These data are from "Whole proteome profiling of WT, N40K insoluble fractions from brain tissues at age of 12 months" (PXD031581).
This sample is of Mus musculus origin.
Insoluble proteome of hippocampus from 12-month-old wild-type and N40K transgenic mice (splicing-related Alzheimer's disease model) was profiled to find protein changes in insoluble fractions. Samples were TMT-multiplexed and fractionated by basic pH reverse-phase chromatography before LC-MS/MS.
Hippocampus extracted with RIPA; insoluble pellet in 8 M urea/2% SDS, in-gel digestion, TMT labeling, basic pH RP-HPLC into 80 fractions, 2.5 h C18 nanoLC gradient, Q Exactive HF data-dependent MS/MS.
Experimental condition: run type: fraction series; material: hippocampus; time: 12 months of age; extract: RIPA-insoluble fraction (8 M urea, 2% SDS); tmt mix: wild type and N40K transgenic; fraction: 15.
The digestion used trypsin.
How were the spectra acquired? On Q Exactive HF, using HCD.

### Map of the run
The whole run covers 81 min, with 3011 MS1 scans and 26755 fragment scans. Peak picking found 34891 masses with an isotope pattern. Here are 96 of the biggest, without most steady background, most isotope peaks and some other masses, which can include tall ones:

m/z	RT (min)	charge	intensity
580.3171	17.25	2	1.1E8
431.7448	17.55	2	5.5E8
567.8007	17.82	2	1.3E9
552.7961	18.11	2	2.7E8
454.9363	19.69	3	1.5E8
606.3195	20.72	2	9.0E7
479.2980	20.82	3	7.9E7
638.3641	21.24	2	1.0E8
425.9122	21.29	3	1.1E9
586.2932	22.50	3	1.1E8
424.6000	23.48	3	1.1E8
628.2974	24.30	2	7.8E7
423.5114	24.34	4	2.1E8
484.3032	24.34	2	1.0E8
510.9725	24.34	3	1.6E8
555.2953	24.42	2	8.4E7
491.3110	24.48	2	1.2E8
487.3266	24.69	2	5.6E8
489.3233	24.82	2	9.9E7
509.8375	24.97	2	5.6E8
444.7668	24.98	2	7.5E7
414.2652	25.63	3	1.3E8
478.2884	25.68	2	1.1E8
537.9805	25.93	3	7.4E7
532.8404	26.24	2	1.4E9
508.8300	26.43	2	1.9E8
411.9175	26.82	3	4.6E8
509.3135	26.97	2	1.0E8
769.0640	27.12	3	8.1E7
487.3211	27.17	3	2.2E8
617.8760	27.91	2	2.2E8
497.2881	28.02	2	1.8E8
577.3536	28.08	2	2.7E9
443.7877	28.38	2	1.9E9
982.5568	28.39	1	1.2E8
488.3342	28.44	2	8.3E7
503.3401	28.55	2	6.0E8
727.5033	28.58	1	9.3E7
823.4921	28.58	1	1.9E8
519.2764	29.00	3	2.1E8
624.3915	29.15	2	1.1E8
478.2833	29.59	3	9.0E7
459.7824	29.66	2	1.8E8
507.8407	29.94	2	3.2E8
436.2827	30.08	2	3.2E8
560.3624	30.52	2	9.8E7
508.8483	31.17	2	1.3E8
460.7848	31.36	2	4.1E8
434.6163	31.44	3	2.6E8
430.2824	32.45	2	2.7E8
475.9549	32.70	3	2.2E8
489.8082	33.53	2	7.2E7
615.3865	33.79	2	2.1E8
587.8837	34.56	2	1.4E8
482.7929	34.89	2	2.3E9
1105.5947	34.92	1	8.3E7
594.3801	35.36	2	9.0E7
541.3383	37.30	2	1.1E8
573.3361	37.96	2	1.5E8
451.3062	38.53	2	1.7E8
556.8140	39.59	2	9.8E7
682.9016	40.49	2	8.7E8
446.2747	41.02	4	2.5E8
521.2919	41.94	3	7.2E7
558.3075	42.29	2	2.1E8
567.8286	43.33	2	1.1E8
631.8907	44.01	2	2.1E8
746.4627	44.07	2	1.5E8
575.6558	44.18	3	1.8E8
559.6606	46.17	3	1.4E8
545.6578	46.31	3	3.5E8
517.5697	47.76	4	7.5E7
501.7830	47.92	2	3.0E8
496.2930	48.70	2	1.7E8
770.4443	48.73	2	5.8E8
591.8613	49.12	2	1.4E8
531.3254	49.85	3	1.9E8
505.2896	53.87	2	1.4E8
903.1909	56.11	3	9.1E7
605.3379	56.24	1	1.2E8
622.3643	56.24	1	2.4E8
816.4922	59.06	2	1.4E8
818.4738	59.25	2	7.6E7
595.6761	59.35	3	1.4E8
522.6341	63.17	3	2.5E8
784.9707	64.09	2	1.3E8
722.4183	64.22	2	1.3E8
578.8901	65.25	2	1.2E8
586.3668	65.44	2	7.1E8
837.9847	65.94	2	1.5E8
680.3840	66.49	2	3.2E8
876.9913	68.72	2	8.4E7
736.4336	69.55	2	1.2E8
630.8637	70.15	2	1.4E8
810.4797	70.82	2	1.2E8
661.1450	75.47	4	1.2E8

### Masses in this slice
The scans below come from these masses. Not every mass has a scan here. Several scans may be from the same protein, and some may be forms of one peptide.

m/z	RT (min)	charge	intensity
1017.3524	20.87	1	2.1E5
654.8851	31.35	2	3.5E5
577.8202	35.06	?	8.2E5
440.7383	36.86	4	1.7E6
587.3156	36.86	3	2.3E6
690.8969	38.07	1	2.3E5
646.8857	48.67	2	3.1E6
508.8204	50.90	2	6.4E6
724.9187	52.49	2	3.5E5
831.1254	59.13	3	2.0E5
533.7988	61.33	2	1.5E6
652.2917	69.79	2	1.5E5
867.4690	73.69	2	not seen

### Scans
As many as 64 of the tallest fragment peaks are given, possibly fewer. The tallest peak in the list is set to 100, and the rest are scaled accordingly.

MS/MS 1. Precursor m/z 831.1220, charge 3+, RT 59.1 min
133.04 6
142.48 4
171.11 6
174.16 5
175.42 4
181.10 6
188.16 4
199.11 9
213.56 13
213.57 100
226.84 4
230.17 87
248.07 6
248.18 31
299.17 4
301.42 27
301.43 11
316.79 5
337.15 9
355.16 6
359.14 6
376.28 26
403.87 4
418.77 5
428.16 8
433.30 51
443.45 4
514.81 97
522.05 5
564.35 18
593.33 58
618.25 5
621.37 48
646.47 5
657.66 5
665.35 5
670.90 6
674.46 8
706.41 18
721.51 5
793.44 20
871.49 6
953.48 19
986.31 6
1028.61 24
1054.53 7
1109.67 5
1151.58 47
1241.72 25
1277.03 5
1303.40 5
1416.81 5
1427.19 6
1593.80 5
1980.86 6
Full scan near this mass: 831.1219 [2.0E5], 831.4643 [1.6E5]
Top hit: [+229.1629]-SK[+229.1629]PAADVNVPTC[+57.0215]SLC[+57.0215]GK[+229.1629]
Estimated probability: 90%
Peak annotations: 133.04 [C(cam) immonium] | 171.11 [int PT-CO] | 181.10 [int PT-H2O] | 199.11 [int PT] | 230.17 [cleaved tag] | 248.07 [int C[+57.0215]S] | 355.16 [int PAAD] | 359.14 [int PTC[+57.0215]] | 376.28 [y1] | 433.30 [y2] | 514.81 [b6(2+)] | 564.35 [b7(2+)] | 593.33 [y3] | 621.37 [b8(2+)] | 646.47 [a2] | 670.90 [b9(2+)] | 674.46 [b2] | 706.41 [y4] | 793.44 [y5] | 953.48 [y6] | 1028.61 [b6] | 1054.53 [y7] | 1109.67 [b7-H2O] | 1151.58 [y8] | 1241.72 [b8]

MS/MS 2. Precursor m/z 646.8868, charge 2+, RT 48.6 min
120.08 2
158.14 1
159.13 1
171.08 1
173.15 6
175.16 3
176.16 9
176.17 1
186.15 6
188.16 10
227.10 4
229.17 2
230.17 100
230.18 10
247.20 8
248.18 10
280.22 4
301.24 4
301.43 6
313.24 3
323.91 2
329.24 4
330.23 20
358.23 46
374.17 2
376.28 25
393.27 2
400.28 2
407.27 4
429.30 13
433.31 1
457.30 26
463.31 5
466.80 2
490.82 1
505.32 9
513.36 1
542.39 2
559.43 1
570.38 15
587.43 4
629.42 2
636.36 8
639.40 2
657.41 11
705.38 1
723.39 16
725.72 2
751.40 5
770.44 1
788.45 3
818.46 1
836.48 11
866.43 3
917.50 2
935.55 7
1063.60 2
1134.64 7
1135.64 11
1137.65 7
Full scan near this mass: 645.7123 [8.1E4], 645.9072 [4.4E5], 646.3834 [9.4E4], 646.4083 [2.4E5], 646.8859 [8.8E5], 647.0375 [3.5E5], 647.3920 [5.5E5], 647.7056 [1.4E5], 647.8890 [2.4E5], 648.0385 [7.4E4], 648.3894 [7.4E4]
Top hit: [+229.1629]-QVLSMEK[+229.1629]
Estimated probability: 99%
Peak annotations: 230.17 [cleaved tag] | 330.23 [a1] | 358.23 [b1] | 376.28 [y1] | 429.30 [a2] | 457.30 [b2] | 505.32 [y2] | 542.39 [a3] | 570.38 [b3] | 629.42 [a4] | 636.36 [y3] | 639.40 [b4-H2O] | 657.41 [b4] | 705.38 [y4-H2O] | 723.39 [y4] | 770.44 [b5-H2O] | 788.45 [b5] | 818.46 [y5-H2O] | 836.48 [y5] | 917.50 [b6] | 935.55 [y6]

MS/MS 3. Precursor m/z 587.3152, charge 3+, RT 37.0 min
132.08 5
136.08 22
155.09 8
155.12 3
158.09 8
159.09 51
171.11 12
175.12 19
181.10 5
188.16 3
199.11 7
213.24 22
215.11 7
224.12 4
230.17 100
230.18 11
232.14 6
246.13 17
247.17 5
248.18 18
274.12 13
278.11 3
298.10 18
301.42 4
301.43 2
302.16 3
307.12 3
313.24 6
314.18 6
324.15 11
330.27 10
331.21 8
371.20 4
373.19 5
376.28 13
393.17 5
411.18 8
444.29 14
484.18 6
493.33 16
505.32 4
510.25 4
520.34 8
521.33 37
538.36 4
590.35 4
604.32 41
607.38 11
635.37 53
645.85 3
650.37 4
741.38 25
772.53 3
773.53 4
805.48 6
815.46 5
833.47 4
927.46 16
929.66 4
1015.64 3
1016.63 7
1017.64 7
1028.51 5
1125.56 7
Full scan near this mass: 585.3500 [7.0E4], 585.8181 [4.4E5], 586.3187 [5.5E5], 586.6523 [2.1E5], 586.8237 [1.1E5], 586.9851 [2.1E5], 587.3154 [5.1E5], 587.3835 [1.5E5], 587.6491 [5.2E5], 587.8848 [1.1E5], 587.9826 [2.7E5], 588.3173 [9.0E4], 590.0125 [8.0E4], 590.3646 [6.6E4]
Top hit: K[+229.1629]YNPTWHC[+57.0215]IVGR
Estimated probability: 95%
Other contenders: [+229.1629]-KYNPTWHC[+57.0215]IVGR, probability 5%
The site of the modification is ambiguous.
Peak annotations for the leading candidate: 136.08 [Y immonium] | 158.09 [y1-NH3] | 159.09 [W immonium] | 171.11 [int PT-CO] | 175.12 [y1] | 181.10 [int PT-H2O] | 199.11 [int PT] | 215.11 [y2-NH3] | 230.17 [cleaved tag] | 232.14 [y2] | 246.13 [int C[+57.0215]I-CO] | 274.12 [int C[+57.0215]I] | 278.11 [int YN] | 298.10 [int HC[+57.0215]] | 314.18 [y3-NH3] | 324.15 [int WH] | 330.27 [a1] | 331.21 [y3] | 371.20 [y6(2+)] | 373.19 [int C[+57.0215]IV] | 411.18 [int HC[+57.0215]I] | 444.29 [y4] | 484.18 [int WHC[+57.0215]] | 493.33 [a2] | 510.25 [int HC[+57.0215]IV] | 521.33 [b2] | 604.32 [y5] | 607.38 [a3] | 635.37 [b3] | 741.38 [y6] | 805.48 [a5] | 815.46 [b5-H2O] | 833.47 [b5] | 927.46 [y7] | 1028.51 [y8] | 1125.56 [y9]

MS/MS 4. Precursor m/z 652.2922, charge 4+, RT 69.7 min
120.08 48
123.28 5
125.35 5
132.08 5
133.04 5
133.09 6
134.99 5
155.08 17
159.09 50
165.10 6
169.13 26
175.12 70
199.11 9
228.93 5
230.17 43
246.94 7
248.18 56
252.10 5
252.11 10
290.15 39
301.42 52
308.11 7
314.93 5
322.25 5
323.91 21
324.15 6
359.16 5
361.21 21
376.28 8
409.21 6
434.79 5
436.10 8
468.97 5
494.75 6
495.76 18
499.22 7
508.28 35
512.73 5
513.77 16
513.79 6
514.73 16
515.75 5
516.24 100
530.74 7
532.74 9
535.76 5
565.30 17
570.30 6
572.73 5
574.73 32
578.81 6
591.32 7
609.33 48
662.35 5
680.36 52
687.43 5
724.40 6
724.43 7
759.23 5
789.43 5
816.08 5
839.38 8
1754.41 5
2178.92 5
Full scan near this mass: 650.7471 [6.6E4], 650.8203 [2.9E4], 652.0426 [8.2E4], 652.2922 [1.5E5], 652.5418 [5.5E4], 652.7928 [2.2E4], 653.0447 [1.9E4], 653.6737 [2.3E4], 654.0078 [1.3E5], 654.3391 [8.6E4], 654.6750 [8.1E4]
Top hit: [+229.1629]-MFTAHNGPVFC[+57.0215]C[+57.0215]DWHPEDR as its M+1 isotope
Estimated probability: 98%
Peak annotations: 120.08 [F immonium] | 133.04 [C(cam) immonium] | 155.08 [int GP] | 159.09 [W immonium] | 175.12 [y1] | 230.17 [cleaved tag] | 252.11 [int HN] | 290.15 [y2] | 308.11 [int FC[+57.0215]] | 324.15 [int WH] | 361.21 [b1] | 409.21 [b5(2+)] | 436.10 [int C[+57.0215]C[+57.0215]D] | 494.75 [b7(2+)] | 499.22 [y4-NH3] | 508.28 [b2] | 516.24 [y4] | 591.32 [b3-H2O] | 609.33 [b3] | 662.35 [b4-H2O] | 680.36 [b4] | 839.38 [y6]

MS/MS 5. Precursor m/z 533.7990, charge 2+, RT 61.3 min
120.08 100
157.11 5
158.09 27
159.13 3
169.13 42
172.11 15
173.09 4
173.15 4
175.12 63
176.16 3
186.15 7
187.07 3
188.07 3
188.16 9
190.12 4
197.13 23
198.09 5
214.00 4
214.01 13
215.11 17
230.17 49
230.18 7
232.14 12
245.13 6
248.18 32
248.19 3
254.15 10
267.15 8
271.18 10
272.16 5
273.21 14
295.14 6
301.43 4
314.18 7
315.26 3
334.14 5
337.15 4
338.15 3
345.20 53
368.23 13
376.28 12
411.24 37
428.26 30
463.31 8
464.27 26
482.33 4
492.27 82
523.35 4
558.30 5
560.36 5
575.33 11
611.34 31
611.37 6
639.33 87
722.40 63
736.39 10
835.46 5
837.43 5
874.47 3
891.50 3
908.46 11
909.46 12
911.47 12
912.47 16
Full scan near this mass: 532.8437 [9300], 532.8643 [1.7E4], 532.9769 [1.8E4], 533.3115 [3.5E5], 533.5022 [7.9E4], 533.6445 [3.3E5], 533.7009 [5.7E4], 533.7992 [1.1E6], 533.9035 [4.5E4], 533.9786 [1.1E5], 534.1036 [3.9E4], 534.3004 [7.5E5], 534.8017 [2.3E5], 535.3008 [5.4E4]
Top hit: [+229.1629]-DFFPVGR
Estimated probability: 99%
Peak annotations: 120.08 [F immonium] | 157.11 [y1-H2O] | 158.09 [y1-NH3] | 169.13 [int PV-CO] | 175.12 [y1] | 197.13 [int PV] | 215.11 [y2-NH3] | 230.17 [cleaved tag] | 232.14 [y2] | 245.13 [int FP] | 254.15 [int PVG] | 267.15 [int FF-CO] | 295.14 [int FF] | 314.18 [y3-NH3] | 345.20 [b1] | 411.24 [y4-NH3] | 428.26 [y4] | 464.27 [a2] | 492.27 [b2] | 558.30 [y5-NH3] | 575.33 [y5] | 611.34 [a3] | 639.33 [b3] | 722.40 [y6] | 736.39 [b4] | 835.46 [b5] | 874.47 [b6-H2O]

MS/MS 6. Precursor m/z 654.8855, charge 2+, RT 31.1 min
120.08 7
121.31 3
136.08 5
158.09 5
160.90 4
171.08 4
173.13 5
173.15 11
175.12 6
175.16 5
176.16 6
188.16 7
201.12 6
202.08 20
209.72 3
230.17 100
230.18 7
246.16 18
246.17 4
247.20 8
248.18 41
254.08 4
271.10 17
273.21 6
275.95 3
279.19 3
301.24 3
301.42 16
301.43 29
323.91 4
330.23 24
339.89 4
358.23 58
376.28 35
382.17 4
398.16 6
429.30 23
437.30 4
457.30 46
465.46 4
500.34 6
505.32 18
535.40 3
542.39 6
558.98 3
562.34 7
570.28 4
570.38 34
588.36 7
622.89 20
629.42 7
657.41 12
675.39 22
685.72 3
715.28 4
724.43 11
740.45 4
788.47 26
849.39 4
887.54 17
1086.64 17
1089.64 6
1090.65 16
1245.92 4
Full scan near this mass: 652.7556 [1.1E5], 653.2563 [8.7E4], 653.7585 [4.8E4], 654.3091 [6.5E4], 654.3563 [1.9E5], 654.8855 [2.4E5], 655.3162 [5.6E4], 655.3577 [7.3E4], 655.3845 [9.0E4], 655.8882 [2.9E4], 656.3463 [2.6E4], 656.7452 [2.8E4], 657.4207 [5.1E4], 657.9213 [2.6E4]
Relative to scan 2, the neutral mass is about 16.00 Da heavier. Recurring here: scan 2's b1, b2, b3, b4, y1 and y2.
Top hit: [+229.1629]-QVLSM[+15.9949]EK[+229.1629]
Estimated probability: 98%
Peak annotations: 230.17 [cleaved tag] | 330.23 [a1] | 358.23 [b1] | 376.28 [y1] | 429.30 [a2] | 457.30 [b2] | 505.32 [y2] | 542.39 [a3] | 570.38 [b3] | 588.36 [y3-CH4SO] | 622.89 [precursor-CH4SO(2+)] | 629.42 [a4] | 657.41 [b4] | 675.39 [y4-CH4SO] | 740.45 [b5-CH4SO] | 788.47 [y5-CH4SO] | 887.54 [y6-CH4SO]

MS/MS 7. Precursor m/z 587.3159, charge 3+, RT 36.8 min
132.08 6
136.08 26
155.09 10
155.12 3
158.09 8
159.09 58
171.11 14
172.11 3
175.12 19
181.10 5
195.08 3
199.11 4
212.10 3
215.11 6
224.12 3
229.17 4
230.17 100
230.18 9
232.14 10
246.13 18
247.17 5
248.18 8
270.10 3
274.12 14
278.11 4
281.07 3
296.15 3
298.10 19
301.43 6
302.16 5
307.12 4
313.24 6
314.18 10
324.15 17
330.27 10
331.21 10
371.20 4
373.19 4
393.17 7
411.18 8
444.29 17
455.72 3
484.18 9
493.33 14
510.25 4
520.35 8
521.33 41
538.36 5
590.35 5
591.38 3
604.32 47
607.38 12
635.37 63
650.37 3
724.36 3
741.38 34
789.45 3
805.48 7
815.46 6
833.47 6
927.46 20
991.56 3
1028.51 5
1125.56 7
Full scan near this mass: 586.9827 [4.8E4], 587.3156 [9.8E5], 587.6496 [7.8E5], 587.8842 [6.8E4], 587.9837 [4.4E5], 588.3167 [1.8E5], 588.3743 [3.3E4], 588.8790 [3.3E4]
The same precursor as scan 3 and at about the same time. Shared peaks include scan 3's y3, y4, y5, y6, y6(2+), y7, y8 and y9.
Top hit: K[+229.1629]YNPTWHC[+57.0215]IVGR
Estimated probability: 90%
Other contenders: [+229.1629]-KYNPTWHC[+57.0215]IVGR, probability 10%
The site of the modification is ambiguous.
Peak annotations for the leading candidate: 136.08 [Y immonium] | 158.09 [y1-NH3] | 159.09 [W immonium] | 171.11 [int PT-CO] | 175.12 [y1] | 181.10 [int PT-H2O] | 199.11 [int PT] | 212.10 [int NP] | 215.11 [y2-NH3] | 230.17 [cleaved tag] | 232.14 [y2] | 246.13 [int C[+57.0215]I-CO] | 270.10 [int HC[+57.0215]-CO] | 274.12 [int C[+57.0215]I] | 278.11 [int YN] | 296.15 [int WH-CO] | 298.10 [int HC[+57.0215]] | 314.18 [y3-NH3] | 324.15 [int WH] | 330.27 [a1] | 331.21 [y3] | 371.20 [y6(2+)] | 373.19 [int C[+57.0215]IV] | 411.18 [int HC[+57.0215]I] | 444.29 [y4] | 455.72 [y7-NH3(2+)] | 484.18 [int WHC[+57.0215]] | 493.33 [a2] | 510.25 [int HC[+57.0215]IV] | 521.33 [b2] | 604.32 [y5] | 607.38 [a3] | 635.37 [b3] | 724.36 [y6-NH3] | 741.38 [y6] | 805.48 [a5] | 815.46 [b5-H2O] | 833.47 [b5] | 927.46 [y7] | 1028.51 [y8] | 1125.56 [y9]

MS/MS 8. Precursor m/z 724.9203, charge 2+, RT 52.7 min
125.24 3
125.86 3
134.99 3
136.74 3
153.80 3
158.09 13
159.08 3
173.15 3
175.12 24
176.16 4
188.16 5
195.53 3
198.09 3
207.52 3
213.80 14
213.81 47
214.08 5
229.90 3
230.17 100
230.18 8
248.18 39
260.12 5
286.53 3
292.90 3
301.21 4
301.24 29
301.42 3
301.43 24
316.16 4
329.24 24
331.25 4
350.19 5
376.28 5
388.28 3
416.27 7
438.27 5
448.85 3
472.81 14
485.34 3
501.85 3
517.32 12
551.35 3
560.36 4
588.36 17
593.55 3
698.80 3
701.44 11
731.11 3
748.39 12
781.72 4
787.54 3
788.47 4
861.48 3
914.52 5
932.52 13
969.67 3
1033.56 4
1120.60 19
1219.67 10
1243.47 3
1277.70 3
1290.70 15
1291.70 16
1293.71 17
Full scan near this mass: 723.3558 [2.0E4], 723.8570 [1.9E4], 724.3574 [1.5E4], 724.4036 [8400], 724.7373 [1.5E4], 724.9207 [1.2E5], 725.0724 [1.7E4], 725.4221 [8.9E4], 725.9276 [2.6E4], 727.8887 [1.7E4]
Top hit: [+229.1629]-VSTALSGSALTGR
Estimated probability: 99%
Peak annotations: 158.09 [y1-NH3] | 175.12 [y1] | 230.17 [cleaved tag] | 260.12 [int STA] | 301.24 [a1] | 316.16 [y3-NH3] | 329.24 [b1] | 388.28 [a2] | 416.27 [b2] | 517.32 [b3] | 560.36 [a4] | 588.36 [b4] | 701.44 [b5] | 748.39 [y8] | 788.47 [b6] | 861.48 [y9] | 914.52 [b8-H2O] | 932.52 [b8] | 1033.56 [y11] | 1120.60 [y12]

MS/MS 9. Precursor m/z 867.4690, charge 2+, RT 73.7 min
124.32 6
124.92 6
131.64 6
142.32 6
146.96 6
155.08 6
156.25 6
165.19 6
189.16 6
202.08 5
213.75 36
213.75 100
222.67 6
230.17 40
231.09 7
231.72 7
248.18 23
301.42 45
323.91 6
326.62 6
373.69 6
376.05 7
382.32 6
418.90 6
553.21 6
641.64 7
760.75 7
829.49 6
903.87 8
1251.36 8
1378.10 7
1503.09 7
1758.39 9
Top hit: none found

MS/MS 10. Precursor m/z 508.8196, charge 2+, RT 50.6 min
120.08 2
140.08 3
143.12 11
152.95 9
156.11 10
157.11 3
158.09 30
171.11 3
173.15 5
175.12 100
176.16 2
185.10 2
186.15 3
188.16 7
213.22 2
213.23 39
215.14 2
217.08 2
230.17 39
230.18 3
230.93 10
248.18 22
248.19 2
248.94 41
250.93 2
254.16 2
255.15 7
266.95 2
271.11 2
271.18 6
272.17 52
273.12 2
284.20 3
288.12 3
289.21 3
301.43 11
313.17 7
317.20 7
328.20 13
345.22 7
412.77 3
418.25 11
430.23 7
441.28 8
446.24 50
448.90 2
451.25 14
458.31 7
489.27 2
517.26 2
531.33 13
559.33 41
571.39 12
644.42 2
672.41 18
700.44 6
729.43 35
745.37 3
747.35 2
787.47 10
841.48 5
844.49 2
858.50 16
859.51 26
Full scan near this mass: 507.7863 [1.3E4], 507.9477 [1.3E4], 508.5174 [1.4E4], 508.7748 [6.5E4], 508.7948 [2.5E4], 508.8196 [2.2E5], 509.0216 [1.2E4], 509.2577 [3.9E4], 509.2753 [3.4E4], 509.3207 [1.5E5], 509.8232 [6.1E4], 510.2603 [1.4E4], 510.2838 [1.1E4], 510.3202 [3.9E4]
Top hit: [+229.1629]-SEILGLR
Estimated probability: 99%
Peak annotations: 143.12 [int LG-CO] | 157.11 [y1-H2O] | 158.09 [y1-NH3] | 171.11 [int LG] | 175.12 [y1] | 230.17 [cleaved tag] | 271.18 [y2-NH3] | 284.20 [int ILG] | 289.21 [a1] | 317.20 [b1] | 328.20 [y3-NH3] | 345.22 [y3] | 418.25 [a2] | 441.28 [y4-NH3] | 446.24 [b2] | 458.31 [y4] | 531.33 [a3] | 559.33 [b3] | 571.39 [y5] | 644.42 [a4] | 672.41 [b4] | 700.44 [y6] | 729.43 [b5]

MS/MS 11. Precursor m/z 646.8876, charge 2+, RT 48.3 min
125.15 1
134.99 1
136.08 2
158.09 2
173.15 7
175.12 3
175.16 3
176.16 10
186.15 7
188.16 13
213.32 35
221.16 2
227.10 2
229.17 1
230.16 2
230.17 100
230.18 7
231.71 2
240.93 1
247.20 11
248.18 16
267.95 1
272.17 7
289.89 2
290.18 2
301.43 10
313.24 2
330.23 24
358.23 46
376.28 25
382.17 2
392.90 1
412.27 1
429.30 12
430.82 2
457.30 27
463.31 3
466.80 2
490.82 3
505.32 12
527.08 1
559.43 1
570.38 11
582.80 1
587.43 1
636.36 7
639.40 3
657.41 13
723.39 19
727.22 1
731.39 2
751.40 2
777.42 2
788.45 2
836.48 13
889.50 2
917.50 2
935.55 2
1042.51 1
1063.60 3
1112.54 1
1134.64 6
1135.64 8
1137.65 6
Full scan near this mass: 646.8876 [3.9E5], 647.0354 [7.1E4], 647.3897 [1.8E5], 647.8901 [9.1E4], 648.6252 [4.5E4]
Same precursor as scan 2 and at about the same time. Recurring here: scan 2's b5, b6, y1, y2, y3, y4, y5 and y6.
Top hit: [+229.1629]-QVLSMEK[+229.1629]
Estimated probability: 99%
Peak annotations: 230.17 [cleaved tag] | 330.23 [a1] | 358.23 [b1] | 376.28 [y1] | 429.30 [a2] | 457.30 [b2] | 505.32 [y2] | 570.38 [b3] | 636.36 [y3] | 639.40 [b4-H2O] | 657.41 [b4] | 723.39 [y4] | 788.45 [b5] | 836.48 [y5] | 889.50 [a6] | 917.50 [b6] | 935.55 [y6]

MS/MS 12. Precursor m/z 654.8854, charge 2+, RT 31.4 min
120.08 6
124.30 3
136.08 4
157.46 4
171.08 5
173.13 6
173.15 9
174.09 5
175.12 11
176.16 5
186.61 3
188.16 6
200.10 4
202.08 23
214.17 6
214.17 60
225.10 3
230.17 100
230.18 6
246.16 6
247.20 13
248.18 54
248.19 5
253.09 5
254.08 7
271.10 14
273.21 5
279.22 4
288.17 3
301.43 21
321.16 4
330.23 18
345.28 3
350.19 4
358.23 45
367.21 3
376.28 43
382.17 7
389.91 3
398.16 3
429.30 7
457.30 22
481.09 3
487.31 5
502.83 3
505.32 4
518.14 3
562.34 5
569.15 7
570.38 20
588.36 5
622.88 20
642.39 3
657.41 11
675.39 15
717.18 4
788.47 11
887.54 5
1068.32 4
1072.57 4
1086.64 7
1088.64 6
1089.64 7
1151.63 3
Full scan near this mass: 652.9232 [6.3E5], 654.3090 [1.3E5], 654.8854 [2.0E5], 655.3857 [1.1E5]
Same precursor as scan 6 and at about the same time. Shared peaks include that scan's b1, b2, b3, b4, y1 and y2.
Top hit: [+229.1629]-QVLSM[+15.9949]EK[+229.1629]
Estimated probability: 98%
Peak annotations: 230.17 [cleaved tag] | 330.23 [a1] | 358.23 [b1] | 376.28 [y1] | 429.30 [a2] | 457.30 [b2] | 487.31 [y2-H2O] | 505.32 [y2] | 570.38 [b3] | 588.36 [y3-CH4SO] | 622.88 [precursor-CH4SO(2+)] | 657.41 [b4] | 675.39 [y4-CH4SO] | 788.47 [y5-CH4SO] | 887.54 [y6-CH4SO]

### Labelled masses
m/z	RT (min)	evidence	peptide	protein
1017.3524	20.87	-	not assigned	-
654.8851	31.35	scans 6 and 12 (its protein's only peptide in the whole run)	[+229.1629]-QVLSM[+15.9949]EK[+229.1629]	Kcnq2 (rests on one peptide)
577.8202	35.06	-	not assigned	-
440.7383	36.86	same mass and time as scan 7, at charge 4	K[+229.1629]YNPTWHC[+57.0215]IVGR (site uncertain)	Dynll2 (or a close relative)
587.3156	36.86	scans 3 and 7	K[+229.1629]YNPTWHC[+57.0215]IVGR (site uncertain)	Dynll2 (or a close relative)
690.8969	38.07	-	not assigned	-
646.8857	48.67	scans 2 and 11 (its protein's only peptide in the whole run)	[+229.1629]-QVLSMEK[+229.1629]	Kcnq2 (rests on one peptide)
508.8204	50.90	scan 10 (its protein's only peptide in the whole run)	[+229.1629]-SEILGLR	Pkp2 (rests on one peptide)
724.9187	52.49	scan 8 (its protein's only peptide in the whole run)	[+229.1629]-VSTALSGSALTGR	Wdr24 (rests on one peptide)
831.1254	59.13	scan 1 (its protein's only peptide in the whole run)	[+229.1629]-SK[+229.1629]PAADVNVPTC[+57.0215]SLC[+57.0215]GK[+229.1629]	Zbtb18 (rests on one peptide)
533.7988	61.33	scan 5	[+229.1629]-DFFPVGR	Cryzl1
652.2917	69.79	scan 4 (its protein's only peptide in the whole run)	[+229.1629]-MFTAHNGPVFC[+57.0215]C[+57.0215]DWHPEDR as its M+1 isotope	Wdr24 (rests on one peptide)
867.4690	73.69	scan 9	not assigned	-

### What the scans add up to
- Scans 4 and 8: 2 peptides of GATOR2 complex protein WDR24 (Wdr24, Q8CFJ9). These scans cover residues 7-19 and 202-220 of its 790 residues.